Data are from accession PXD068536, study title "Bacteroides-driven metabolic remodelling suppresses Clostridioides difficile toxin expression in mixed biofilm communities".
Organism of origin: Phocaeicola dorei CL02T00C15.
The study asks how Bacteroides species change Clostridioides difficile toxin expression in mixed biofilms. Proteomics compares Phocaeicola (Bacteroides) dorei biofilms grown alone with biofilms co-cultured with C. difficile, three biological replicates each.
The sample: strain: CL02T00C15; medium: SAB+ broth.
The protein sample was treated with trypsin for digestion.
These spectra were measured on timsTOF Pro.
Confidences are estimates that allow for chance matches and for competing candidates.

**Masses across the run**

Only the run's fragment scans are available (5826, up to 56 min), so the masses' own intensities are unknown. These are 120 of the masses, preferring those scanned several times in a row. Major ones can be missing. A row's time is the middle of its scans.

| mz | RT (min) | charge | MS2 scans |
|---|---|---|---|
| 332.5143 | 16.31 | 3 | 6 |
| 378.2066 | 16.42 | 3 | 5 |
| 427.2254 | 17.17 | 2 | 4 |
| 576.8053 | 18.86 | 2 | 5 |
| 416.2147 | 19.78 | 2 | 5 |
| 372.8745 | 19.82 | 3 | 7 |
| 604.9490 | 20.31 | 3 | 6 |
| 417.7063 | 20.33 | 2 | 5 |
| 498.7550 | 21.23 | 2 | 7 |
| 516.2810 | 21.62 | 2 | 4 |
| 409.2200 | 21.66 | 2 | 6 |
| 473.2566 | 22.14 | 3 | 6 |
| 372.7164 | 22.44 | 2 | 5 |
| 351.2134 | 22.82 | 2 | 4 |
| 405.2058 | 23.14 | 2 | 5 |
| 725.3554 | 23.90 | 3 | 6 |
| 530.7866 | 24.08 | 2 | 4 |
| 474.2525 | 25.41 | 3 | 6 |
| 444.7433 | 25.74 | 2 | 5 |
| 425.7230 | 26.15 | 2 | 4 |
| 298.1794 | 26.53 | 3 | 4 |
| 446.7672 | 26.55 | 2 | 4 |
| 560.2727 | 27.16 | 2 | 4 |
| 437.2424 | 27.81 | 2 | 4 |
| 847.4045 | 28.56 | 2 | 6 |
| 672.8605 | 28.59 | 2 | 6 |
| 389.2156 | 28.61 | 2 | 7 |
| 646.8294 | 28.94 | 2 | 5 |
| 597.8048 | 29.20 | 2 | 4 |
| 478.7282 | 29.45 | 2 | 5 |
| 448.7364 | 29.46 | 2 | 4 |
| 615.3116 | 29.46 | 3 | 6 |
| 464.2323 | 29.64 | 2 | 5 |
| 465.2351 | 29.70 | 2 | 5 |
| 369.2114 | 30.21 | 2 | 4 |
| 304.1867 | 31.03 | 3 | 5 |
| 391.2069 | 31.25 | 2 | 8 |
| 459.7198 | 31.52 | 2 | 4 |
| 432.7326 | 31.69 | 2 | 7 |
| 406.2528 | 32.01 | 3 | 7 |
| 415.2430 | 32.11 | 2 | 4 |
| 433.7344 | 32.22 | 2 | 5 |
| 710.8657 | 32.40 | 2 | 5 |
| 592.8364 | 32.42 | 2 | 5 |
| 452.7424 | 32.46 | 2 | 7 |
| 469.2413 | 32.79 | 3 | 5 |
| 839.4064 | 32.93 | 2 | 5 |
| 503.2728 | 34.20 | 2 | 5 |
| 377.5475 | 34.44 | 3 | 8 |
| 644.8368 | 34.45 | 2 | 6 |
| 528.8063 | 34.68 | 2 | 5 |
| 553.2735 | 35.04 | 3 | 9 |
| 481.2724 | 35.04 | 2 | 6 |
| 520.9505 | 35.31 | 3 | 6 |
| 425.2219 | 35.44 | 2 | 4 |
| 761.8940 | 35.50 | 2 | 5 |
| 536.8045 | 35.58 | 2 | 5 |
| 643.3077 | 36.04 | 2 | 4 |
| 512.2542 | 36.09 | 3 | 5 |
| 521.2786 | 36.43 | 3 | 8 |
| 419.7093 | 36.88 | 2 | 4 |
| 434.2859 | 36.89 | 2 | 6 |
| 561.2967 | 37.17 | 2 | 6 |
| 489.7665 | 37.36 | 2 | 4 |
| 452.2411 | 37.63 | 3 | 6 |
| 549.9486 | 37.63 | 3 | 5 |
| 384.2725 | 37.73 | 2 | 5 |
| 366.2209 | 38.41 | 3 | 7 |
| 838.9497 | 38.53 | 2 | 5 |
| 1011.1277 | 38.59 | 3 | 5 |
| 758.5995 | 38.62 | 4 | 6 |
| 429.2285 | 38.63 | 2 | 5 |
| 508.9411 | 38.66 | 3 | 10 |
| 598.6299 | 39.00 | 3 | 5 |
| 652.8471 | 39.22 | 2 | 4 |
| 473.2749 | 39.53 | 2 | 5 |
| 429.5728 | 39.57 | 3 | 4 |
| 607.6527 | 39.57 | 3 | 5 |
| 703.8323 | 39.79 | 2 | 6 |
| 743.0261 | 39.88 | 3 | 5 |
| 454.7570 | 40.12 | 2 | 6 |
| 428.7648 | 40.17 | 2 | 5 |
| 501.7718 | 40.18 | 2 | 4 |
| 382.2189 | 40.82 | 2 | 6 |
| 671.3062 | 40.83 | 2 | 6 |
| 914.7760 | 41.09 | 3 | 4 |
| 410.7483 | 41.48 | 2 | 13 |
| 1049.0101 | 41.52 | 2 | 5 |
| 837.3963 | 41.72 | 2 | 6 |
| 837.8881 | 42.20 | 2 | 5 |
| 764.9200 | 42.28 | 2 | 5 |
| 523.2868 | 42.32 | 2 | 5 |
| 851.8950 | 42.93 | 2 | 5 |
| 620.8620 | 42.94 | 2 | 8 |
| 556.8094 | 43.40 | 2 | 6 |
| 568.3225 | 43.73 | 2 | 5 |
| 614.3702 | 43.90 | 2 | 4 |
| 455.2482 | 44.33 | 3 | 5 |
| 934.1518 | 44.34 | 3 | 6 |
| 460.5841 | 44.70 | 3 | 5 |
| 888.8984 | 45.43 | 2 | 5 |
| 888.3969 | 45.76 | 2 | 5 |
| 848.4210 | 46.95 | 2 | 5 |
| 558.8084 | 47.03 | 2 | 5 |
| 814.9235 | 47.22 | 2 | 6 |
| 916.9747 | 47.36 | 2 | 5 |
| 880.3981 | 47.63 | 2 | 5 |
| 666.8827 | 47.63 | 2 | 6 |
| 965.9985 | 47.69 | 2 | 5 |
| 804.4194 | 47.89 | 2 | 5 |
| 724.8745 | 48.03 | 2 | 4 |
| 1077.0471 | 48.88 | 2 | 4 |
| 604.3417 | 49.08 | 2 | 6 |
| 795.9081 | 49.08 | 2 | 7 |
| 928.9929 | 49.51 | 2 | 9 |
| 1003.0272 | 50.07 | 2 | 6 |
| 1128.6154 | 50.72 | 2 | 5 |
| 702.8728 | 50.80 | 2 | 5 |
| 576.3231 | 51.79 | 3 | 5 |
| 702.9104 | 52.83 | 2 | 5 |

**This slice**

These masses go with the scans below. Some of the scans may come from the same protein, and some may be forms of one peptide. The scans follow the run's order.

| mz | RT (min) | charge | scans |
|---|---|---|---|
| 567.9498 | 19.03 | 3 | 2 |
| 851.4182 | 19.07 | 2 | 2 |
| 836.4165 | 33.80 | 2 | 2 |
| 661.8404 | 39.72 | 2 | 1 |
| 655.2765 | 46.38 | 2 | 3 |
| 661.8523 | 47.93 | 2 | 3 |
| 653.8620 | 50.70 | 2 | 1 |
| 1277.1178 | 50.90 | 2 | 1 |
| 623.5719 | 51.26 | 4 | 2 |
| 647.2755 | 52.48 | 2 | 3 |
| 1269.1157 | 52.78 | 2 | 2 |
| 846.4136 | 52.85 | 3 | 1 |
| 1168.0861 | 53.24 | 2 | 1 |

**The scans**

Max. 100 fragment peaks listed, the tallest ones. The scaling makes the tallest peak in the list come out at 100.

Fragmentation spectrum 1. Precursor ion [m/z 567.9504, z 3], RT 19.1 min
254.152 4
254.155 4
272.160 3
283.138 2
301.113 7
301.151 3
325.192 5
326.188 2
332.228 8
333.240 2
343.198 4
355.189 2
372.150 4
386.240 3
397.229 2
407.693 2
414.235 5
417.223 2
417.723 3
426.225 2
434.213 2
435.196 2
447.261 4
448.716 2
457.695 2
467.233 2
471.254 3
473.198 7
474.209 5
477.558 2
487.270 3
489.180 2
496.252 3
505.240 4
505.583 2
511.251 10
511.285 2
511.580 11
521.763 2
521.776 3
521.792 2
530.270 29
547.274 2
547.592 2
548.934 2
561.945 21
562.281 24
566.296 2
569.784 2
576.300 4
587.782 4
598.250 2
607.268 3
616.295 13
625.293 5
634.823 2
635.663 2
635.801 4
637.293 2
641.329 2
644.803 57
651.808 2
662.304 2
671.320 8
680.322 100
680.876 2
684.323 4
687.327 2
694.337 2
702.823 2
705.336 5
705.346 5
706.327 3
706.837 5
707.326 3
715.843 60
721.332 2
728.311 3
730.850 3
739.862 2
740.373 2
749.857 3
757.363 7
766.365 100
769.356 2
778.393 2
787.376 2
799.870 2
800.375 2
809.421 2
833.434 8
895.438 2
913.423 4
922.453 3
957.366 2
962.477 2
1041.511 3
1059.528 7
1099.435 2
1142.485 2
Likeliest peptide: GITAAGGDPEKEEDGKK
Certainty: 99%
Assigned peaks:
mz,ion
254.15,b3-H2O
272.16,b3
301.11,AGGD internal
301.15,DGK internal
325.19,b4-H2O
332.23,y3
343.20,b4
386.24,a5
414.24,b5
417.22,y7++
447.26,y4
471.25,b6
521.76,y9-NH3++
530.27,y9++
561.95,precursor-H2O+++
562.28,precursor-H2O+++ M+1
576.30,y5
587.78,y10++
616.30,y11++
625.29,b8-H2O
635.80,y12-H2O++
644.80,y12++
671.32,y13-H2O++
680.32,y13++
687.33,y6-H2O
705.35,y6
706.84,y14-H2O++
707.33,y14-NH3++
715.84,y14++
728.31,PEKEED internal
757.36,y15-H2O++
766.37,y15++
769.36,b16-H2O++
833.43,y7
962.48,y8
1041.51,y9-H2O
1059.53,y9

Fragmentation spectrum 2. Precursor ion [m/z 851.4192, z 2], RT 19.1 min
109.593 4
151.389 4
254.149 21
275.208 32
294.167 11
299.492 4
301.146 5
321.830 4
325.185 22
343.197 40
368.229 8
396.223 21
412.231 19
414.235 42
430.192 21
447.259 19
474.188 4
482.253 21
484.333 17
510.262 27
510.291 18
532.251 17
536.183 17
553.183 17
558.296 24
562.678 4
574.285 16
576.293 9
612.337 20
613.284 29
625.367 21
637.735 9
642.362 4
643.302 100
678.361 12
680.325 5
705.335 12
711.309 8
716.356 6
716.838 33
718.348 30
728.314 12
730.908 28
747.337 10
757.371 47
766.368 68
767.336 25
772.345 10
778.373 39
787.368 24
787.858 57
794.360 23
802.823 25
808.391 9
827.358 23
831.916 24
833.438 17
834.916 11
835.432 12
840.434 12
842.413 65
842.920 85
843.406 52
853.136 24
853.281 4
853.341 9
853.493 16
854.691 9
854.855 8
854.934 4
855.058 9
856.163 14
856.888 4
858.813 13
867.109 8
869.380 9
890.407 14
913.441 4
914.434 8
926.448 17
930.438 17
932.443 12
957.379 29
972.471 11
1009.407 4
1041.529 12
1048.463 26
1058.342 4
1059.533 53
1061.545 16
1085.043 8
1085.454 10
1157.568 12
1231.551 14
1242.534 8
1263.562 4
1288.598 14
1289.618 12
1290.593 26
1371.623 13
Same neutral mass as scan 1, in a different charge state and at about the same time. The peaks in common include that scan's b5, y4, y5, y6, y7, y9, y13++ and y15++.
Likeliest peptide: GITAAGGDPEKEEDGKK
Certainty: 99%
Assigned peaks:
mz,ion
254.15,b3-H2O
275.21,y2
325.19,b4-H2O
343.20,b4
396.22,b5-H2O
414.24,b5
430.19,EDGK internal
447.26,y4
510.26,b7-H2O
558.30,y5-H2O
576.29,y5
613.28,PEKEE internal
643.30,b8
680.33,y13++
705.34,y6
728.31,PEKEED internal
757.37,y15-H2O++
766.37,y15++
778.37,b16++
833.44,y7
842.41,precursor-H2O++
842.92,precursor-NH3++
1041.53,y9-H2O
1059.53,y9
1288.60,y12

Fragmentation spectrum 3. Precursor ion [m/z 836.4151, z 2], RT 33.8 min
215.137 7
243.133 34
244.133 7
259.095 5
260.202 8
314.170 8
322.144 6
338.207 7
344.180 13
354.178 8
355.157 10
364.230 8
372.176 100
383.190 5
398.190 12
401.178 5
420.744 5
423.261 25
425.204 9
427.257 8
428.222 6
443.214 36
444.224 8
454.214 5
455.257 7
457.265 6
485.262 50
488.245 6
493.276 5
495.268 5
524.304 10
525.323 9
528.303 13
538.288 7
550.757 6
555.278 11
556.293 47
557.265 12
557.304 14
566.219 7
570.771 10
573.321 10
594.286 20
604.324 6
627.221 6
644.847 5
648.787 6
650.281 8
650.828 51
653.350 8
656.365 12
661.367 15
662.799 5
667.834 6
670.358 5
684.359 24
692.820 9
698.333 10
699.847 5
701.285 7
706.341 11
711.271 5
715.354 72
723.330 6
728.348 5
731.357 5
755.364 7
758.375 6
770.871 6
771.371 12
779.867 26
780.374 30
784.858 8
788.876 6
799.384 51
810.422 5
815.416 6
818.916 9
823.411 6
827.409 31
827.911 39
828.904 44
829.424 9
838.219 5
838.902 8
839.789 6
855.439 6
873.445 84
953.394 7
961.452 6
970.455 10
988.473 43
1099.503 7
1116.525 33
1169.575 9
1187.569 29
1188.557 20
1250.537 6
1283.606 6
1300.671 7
Likeliest peptide: LEELAQDPDHTYLK
Certainty: 99%
Assigned peaks:
mz,ion
215.14,a2
243.13,b2
260.20,y2
314.17,ELA internal
344.18,a3
372.18,b3
423.26,y3
428.22,y7-H2O++
443.21,EELA internal
457.27,a4
485.26,b4
524.30,y4
528.30,a5
538.29,b5-H2O
556.29,b5
594.29,y10++
650.83,y11++
656.37,a6
661.37,y5
684.36,b6
706.34,y12-H2O++
715.35,y12++
758.38,y6-H2O
770.87,y13-H2O++
771.37,y13-NH3++
779.87,y13++
780.37,y13++ M+1
799.38,b7
827.41,precursor-H2O++
827.91,precursor-NH3++
855.44,y7-H2O
873.45,y7
970.46,y8-H2O
988.47,y8
1099.50,y9-NH3
1116.53,y9
1169.58,y10-H2O
1187.57,y10
1283.61,y11-NH3
1300.67,y11

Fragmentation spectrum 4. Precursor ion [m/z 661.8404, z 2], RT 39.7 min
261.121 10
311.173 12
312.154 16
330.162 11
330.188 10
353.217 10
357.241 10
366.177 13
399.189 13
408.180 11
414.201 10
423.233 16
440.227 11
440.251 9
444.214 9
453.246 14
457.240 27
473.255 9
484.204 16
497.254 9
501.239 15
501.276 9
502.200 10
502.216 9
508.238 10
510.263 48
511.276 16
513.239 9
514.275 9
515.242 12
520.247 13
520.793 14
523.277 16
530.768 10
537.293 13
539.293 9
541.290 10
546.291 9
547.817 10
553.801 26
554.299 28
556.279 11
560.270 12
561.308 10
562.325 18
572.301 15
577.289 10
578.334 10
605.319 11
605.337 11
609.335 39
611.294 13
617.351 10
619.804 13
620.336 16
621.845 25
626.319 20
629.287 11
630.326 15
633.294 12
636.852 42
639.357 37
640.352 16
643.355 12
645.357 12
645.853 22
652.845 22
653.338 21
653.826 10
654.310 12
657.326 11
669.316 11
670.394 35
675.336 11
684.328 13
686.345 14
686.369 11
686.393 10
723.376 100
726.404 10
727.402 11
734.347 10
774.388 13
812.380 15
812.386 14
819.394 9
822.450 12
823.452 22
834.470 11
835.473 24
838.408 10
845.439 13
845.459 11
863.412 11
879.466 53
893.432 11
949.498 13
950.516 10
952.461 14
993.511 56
Likeliest peptide: DTLNGVNVSFTR
Certainty: 99%
Assigned peaks:
mz,ion
312.15,b3-H2O
330.16,b3
423.23,y3
444.21,b4
484.20,b5-NH3
497.25,y9++
501.24,b5
510.26,y4
553.80,y10++
554.30,y10++ M+1
609.34,y5
652.85,precursor-H2O++
653.34,precursor-NH3++
723.38,y6
822.45,y7
879.47,y8
993.51,y9

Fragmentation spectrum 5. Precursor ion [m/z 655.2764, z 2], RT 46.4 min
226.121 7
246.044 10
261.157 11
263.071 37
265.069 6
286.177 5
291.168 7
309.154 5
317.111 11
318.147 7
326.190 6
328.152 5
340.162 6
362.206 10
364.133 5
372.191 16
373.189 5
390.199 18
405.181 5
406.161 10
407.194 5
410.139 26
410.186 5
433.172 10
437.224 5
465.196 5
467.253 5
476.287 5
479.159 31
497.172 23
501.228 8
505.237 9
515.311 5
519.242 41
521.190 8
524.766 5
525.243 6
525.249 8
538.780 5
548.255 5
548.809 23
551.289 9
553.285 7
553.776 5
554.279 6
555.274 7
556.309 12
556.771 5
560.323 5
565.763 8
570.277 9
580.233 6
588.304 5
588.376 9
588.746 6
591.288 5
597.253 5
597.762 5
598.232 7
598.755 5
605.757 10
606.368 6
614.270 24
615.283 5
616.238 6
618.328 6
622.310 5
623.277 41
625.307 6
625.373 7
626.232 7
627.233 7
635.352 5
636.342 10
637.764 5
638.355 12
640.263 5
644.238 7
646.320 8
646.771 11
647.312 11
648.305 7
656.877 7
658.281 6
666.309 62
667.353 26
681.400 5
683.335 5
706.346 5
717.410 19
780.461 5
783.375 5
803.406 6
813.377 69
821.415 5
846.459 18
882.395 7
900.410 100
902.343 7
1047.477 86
Likeliest peptide: DM(+15.99)FSFFEENK
Certainty: 99%
Assigned peaks:
mz,ion
261.16,y2
263.07,b2
372.19,y3-H2O
390.20,y3
406.16,FEE internal
407.19,y6++
410.14,b3
433.17,b4-CH4SO
479.16,b4-H2O
497.17,b4
501.23,y4-H2O
519.24,y4
565.76,y9-CH4SO++
597.76,y9++
623.28,precursor-CH4SO++
626.23,b5-H2O
644.24,b5
648.31,y5-H2O
666.31,y5
813.38,y6
882.40,y7-H2O
900.41,y7
902.34,b7-H2O
1047.48,y8

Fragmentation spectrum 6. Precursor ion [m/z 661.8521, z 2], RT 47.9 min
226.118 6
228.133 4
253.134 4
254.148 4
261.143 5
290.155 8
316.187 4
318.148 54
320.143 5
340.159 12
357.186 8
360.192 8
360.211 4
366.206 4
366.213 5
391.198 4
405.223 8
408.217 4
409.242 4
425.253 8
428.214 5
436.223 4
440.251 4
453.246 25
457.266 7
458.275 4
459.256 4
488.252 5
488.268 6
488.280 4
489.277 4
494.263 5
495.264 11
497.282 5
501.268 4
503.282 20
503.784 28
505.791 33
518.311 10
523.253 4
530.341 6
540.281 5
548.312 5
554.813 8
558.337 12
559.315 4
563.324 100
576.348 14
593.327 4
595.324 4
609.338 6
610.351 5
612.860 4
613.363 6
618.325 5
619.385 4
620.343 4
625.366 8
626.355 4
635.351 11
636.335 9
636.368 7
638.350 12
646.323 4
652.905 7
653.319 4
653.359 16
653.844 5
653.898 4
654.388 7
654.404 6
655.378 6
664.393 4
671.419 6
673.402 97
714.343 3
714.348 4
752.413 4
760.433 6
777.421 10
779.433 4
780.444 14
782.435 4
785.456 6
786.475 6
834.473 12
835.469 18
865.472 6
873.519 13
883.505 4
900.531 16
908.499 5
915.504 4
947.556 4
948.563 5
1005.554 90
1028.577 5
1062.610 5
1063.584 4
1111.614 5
Likeliest peptide: M(+15.99)GIPQYVLMVR
Certainty: 99%
Assigned peaks:
mz,ion
254.15,b3-CH4SO
290.16,a3
318.15,b3
391.20,QYV internal
405.22,y3
488.25,PQYV internal
503.28,y8++
518.31,y4
780.44,y6
908.50,y7
1005.55,y8

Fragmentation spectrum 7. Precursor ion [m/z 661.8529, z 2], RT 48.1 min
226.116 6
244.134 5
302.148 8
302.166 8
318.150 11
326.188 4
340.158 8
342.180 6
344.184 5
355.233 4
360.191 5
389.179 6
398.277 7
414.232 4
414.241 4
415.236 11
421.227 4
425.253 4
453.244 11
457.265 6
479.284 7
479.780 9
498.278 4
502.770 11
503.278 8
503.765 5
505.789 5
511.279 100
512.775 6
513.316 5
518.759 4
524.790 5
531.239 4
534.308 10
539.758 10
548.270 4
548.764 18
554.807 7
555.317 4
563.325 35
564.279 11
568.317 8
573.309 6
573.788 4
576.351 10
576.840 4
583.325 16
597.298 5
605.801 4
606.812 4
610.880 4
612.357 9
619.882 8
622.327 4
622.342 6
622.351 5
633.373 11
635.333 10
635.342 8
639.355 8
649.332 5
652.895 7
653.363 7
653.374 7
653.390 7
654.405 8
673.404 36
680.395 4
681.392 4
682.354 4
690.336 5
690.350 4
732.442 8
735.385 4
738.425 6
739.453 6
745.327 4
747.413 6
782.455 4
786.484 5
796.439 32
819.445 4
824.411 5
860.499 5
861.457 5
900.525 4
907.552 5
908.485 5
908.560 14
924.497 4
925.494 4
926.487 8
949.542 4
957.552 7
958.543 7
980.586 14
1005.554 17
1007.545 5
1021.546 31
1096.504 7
Likeliest peptide: MGIPQYVLM(+15.99)VR
Certainty: 99%
Assigned peaks:
mz,ion
302.15,b3
389.18,PQY internal
421.23,y3
502.77,y8-NH3++
511.28,y8++
534.31,y4
633.37,y5
690.34,b6
732.44,y6-CH4SO
796.44,y6
860.50,y7-CH4SO
924.50,y7
925.49,y7 M+1
957.55,y8-CH4SO
1021.55,y8

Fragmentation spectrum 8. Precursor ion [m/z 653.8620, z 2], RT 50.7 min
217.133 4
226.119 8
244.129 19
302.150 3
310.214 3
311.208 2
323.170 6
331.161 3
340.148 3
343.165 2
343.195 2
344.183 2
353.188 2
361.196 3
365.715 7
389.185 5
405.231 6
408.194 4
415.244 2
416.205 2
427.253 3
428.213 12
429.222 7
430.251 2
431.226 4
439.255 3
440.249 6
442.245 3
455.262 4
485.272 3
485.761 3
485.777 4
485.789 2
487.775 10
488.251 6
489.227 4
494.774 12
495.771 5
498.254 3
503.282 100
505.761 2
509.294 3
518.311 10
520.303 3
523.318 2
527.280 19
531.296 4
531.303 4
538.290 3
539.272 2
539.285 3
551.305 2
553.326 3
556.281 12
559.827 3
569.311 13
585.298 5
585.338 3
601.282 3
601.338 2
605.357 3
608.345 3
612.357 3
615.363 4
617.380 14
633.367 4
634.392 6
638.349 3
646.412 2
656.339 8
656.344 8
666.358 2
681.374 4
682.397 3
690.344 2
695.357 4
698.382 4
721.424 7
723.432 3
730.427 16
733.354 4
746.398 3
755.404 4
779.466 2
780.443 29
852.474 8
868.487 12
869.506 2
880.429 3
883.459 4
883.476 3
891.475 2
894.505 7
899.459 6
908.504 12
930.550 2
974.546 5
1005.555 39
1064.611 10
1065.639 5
Compared with scan 6, the neutral mass is about 15.98 Da lighter. Shared peaks include that scan's y3, y4, y6, y7, y8 and y8++.
Likeliest peptide: MGIPQYVLMVR
Certainty: 90%
Assigned peaks:
mz,ion
302.15,b3
405.23,y3
488.25,PQYV internal
494.77,y8-NH3++
503.28,y8++
518.31,y4
551.31,y9-NH3++
559.83,y9++
601.34,PQYVL internal
617.38,y5
780.44,y6
891.48,y7-NH3
908.50,y7
1005.56,y8

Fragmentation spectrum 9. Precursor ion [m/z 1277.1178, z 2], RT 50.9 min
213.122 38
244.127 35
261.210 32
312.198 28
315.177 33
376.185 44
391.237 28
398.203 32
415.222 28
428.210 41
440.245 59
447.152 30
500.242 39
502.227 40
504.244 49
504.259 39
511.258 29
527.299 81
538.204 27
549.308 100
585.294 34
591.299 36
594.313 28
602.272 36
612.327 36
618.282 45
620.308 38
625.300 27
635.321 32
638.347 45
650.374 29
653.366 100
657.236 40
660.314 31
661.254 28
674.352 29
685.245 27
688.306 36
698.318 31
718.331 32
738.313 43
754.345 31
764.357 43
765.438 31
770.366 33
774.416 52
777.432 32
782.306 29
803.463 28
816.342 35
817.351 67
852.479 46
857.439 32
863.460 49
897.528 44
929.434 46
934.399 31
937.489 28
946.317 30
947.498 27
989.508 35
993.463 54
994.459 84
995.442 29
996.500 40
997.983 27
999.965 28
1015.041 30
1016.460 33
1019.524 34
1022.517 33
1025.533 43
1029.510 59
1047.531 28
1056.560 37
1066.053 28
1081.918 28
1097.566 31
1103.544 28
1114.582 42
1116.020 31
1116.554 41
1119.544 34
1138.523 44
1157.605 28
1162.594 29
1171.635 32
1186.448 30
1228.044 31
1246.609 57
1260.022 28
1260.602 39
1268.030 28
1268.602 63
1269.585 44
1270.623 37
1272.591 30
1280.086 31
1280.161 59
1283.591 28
Likeliest peptide: AVSNSNNEIVEISNSLGM(+15.99)ESAMLK
Certainty: 60%
Assigned peaks:
mz,ion
391.24,y3
549.31,y5
754.35,y14-H2O++
816.34,b8
929.43,b9
1268.60,precursor-NH3++
1270.62,b12
1283.59,y12

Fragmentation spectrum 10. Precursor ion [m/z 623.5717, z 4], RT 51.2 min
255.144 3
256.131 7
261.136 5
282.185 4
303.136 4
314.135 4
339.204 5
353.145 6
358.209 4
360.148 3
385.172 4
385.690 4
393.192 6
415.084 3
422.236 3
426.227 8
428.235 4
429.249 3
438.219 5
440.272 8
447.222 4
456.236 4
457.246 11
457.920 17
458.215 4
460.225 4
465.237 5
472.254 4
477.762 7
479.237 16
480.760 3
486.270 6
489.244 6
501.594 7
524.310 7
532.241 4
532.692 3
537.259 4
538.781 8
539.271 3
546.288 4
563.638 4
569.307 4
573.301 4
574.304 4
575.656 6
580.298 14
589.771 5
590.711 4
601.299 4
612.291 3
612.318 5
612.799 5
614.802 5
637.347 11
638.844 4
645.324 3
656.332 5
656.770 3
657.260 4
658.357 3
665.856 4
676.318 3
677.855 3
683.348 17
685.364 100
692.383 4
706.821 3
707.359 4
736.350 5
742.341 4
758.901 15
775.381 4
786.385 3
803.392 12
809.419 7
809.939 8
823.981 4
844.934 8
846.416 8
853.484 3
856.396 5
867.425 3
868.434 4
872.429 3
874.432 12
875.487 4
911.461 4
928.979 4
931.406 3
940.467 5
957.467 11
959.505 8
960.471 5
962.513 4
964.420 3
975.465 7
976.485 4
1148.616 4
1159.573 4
Likeliest peptide: SPAGIFTEATFPIAEIYNEHKR
Certainty: 99%
Assigned peaks:
mz,ion
256.13,b3
339.20,PAGI internal
358.21,FPI internal
426.23,b5
429.25,FPIA internal
440.27,y3
457.25,y11+++
486.27,PAGIF internal
524.31,PIAEI internal
563.64,y14+++
569.31,y4
573.30,b6
580.30,y9++
656.33,b7-H2O
683.35,y5
685.36,y11++
758.90,y12++
803.39,b8
809.42,y13++
844.93,y14++
846.42,y6
874.43,b9
957.47,b10-H2O
959.51,y7
975.47,b10
1159.57,y9

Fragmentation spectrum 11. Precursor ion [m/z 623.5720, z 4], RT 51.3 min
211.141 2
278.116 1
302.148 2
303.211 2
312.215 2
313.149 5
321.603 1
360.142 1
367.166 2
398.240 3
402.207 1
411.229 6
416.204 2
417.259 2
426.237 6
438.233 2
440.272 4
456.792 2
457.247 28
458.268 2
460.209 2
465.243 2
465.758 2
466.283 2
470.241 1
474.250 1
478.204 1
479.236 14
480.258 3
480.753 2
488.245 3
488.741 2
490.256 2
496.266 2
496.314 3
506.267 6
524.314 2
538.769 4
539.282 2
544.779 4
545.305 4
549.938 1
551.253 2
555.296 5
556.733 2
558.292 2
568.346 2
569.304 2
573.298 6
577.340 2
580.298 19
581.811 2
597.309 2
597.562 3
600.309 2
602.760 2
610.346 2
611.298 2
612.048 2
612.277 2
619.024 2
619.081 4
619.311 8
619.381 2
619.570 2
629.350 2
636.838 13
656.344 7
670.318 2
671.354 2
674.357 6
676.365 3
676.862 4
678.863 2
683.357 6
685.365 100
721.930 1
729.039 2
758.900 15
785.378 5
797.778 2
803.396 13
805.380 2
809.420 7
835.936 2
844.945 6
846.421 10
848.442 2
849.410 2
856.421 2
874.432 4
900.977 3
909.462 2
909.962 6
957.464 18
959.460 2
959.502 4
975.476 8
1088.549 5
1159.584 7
Same precursor as scan 10 and at about the same time. Shared peaks include that scan's y7, y9, y9++, y11++, y11+++, y12++, y13++ and y14++.
Likeliest peptide: SPAGIFTEATFPIAEIYNEHKR
Certainty: 98%
Assigned peaks:
mz,ion
303.21,y2
313.15,b4
398.24,a5
426.24,b5
440.27,y3
457.25,y11+++
480.26,y7++
506.27,y12+++
544.78,y8++
545.31,a6
555.30,b6-H2O
573.30,b6
580.30,y9++
619.31,precursor-NH3++++
636.84,y10++
656.34,b7-H2O
674.36,b7
676.37,y11-H2O++
676.86,y11-NH3++
683.36,y5
685.37,y11++
758.90,y12++
785.38,b8-H2O
803.40,b8
809.42,y13++
835.94,y14-H2O++
844.95,y14++
846.42,y6
856.42,b9-H2O
874.43,b9
909.46,y15++
957.46,b10-H2O
959.50,y7
975.48,b10
1088.55,y8
1159.58,y9

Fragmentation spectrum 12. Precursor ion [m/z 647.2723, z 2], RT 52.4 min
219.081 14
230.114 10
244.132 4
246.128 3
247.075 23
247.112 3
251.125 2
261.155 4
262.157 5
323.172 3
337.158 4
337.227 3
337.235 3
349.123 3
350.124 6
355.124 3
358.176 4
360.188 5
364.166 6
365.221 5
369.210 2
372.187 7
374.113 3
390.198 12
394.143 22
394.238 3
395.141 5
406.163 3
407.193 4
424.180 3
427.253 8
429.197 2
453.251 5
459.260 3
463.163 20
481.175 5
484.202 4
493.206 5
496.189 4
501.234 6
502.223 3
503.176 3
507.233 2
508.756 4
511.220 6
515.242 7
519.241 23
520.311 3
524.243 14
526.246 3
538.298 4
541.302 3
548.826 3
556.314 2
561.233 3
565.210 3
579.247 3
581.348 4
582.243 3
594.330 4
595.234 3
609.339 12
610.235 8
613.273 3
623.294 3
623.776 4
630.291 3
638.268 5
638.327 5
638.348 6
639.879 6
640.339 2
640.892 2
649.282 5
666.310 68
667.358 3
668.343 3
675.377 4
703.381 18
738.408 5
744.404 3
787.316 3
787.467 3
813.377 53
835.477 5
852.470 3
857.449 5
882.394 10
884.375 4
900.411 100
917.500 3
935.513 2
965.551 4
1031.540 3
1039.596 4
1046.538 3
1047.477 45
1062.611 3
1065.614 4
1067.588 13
Compared with scan 5, the neutral mass is about 16.01 Da lighter. The peaks in common include that scan's y2, y3, y4, y5, y6, y6++, y7 and y8. Shifted by that mass: scan 5's b4 to 481.18.
Likeliest peptide: DMFSFFEENK
Certainty: 99%
Assigned peaks:
mz,ion
219.08,a2
244.13,y2-NH3
247.08,b2
261.16,y2
372.19,y3-H2O
390.20,y3
394.14,b3
406.16,FEE internal
407.19,y6++
463.16,b4-H2O
481.18,b4
501.23,y4-H2O
511.22,SFFE internal
515.24,y8-H2O++
519.24,y4
524.24,y8++
610.24,b5-H2O
638.27,precursor-H2O++
649.28,y5-NH3
666.31,y5
813.38,y6
882.39,y7-H2O
900.41,y7
1047.48,y8

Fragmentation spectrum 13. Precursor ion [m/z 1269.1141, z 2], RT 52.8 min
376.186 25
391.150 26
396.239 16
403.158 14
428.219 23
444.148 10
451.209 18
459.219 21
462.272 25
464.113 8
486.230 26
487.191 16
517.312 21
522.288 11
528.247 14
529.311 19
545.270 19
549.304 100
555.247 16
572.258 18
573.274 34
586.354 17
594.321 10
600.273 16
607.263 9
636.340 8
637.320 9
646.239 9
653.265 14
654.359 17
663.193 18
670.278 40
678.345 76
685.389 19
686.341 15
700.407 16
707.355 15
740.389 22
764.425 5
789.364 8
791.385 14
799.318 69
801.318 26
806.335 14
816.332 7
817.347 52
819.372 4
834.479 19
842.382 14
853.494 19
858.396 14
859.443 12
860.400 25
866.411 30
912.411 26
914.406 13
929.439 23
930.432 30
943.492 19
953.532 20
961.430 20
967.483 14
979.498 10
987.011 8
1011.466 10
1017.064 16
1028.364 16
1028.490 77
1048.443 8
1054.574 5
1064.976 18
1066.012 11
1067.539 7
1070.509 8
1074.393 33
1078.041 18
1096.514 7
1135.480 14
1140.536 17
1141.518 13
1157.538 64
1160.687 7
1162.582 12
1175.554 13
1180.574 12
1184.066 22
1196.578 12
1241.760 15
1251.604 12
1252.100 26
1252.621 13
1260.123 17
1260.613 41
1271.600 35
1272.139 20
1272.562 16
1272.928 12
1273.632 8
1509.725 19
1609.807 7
Likeliest peptide: AVSNSNNEIVEISNSLGMESAMLK
Certainty: 99%
Assigned peaks:
mz,ion
403.16,SNSN internal
459.22,b5
462.27,y4
545.27,a6
549.30,y5
555.25,b6-H2O
573.27,b6
670.28,b7-NH3
678.35,y6
791.39,y7-H2O
799.32,b8-NH3
816.33,b8
866.41,y8
912.41,b9-NH3
929.44,b9
979.50,y9
1011.47,b10-NH3
1028.49,b10
1140.54,y21++
1157.54,b11
1162.58,y11-H2O
1175.55,y22-NH3++
1180.57,y11
1184.07,y22++
1252.62,b12-H2O
1260.12,precursor-H2O++
1260.61,precursor-NH3++
1509.73,y14

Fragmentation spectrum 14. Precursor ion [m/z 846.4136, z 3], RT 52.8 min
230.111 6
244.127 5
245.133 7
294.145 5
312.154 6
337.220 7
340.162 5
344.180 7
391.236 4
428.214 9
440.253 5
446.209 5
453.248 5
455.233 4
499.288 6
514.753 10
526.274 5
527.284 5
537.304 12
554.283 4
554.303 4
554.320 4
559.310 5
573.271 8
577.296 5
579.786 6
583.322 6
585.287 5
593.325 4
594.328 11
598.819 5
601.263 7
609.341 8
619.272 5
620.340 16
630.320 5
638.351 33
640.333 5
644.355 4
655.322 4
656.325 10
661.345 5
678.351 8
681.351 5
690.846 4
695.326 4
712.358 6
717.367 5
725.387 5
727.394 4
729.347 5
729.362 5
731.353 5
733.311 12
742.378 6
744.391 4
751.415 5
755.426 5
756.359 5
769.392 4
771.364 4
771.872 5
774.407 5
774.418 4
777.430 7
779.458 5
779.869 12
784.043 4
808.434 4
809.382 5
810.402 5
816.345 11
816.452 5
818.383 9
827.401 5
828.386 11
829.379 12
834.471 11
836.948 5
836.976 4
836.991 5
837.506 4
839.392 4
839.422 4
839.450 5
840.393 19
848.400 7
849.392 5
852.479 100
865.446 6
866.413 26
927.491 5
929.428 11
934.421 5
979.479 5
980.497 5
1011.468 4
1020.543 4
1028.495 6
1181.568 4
Same neutral mass as scan 13, at another charge and at about the same time. Shared peaks include that scan's b6, b8, b9, b10, y6, y8 and y9.
Likeliest peptide: AVSNSNNEIVEISNSLGMESAMLK
Certainty: 90%
Assigned peaks:
mz,ion
391.24,y3
573.27,b6
678.35,y6
690.85,y13++
809.38,y7
816.35,b8
840.39,precursor-H2O+++
848.40,y8-H2O
849.39,y8-NH3
866.41,y8
929.43,b9
979.48,y9
1011.47,b10-NH3
1028.50,b10

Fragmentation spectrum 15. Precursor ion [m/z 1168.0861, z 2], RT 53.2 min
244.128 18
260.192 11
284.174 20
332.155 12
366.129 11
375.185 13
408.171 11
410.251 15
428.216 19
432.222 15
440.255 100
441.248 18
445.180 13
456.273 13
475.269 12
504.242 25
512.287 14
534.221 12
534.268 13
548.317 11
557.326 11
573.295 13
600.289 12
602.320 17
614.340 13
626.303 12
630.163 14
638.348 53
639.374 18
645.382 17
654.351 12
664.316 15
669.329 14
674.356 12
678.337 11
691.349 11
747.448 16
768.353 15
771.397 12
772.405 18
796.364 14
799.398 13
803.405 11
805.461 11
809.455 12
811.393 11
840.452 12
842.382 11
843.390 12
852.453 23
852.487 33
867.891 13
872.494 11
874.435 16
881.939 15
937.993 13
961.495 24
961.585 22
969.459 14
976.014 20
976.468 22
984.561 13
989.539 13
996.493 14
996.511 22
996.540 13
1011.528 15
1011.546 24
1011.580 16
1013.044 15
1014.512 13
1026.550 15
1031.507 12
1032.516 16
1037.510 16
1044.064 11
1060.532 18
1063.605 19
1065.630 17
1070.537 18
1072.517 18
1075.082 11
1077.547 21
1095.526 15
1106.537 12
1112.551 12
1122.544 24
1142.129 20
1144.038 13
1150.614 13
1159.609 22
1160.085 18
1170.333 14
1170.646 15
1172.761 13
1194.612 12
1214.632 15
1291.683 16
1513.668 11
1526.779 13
Against scan 10, the neutral mass is about 156.10 Da lighter. The peaks in common include that scan's b6, b8 and b9. Shifted by that mass: scan 10's y3 to 284.17 (y2 here).
Likeliest peptide: SPAGIFTEATFPIAEIYNEHK
Certainty: 90%
Assigned peaks:
mz,ion
284.17,y2
573.30,b6
674.36,b7
803.41,b8
874.44,b9
881.94,y15++
1031.51,y18-H2O++
1122.54,b11

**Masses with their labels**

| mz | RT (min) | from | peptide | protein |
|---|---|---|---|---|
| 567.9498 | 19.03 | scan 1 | GITAAGGDPEKEEDGKK | DUF4270 domain-containing protein (A0AAE4LRG6) |
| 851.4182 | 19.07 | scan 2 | GITAAGGDPEKEEDGKK | DUF4270 domain-containing protein (A0AAE4LRG6) |
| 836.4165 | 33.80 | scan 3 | LEELAQDPDHTYLK | DUF4270 domain-containing protein (A0AAE4LRG6) |
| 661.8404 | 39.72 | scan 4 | DTLNGVNVSFTR | DUF4270 domain-containing protein (A0AAE4LRG6) |
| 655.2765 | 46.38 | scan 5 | DM(+15.99)FSFFEENK | DUF4270 domain-containing protein (A0AAE4LRG6) |
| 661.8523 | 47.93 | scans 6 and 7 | M(+15.99)GIPQYVLMVR | DUF4270 domain-containing protein (A0AAE4LRG6) |
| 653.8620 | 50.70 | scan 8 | MGIPQYVLMVR | DUF4270 domain-containing protein (A0AAE4LRG6) |
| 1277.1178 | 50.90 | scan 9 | AVSNSNNEIVEISNSLGM(+15.99)ESAMLK (uncertain) | DUF4270 domain-containing protein (A0AAE4LRG6), if the peptide is right |
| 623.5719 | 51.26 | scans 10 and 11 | SPAGIFTEATFPIAEIYNEHKR | DUF4270 domain-containing protein (A0AAE4LRG6) |
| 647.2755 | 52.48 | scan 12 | DMFSFFEENK | DUF4270 domain-containing protein (A0AAE4LRG6) |
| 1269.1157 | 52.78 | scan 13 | AVSNSNNEIVEISNSLGMESAMLK | DUF4270 domain-containing protein (A0AAE4LRG6) |
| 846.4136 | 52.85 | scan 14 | AVSNSNNEIVEISNSLGMESAMLK | DUF4270 domain-containing protein (A0AAE4LRG6) |
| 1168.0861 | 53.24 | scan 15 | SPAGIFTEATFPIAEIYNEHK | DUF4270 domain-containing protein (A0AAE4LRG6) |

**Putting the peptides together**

- Scans 1, 2, 3, 4, 5, 6, 7, 8, 10, 11, 12, 13, 14 and 15: 8 peptides of DUF4270 domain-containing protein (RVH45_03675, A0AAE4LRG6). These scans cover residues 284-331, 341-351, 354-363, 401-417 and 435-458 of its 476 residues. Scan 9 may belong here too.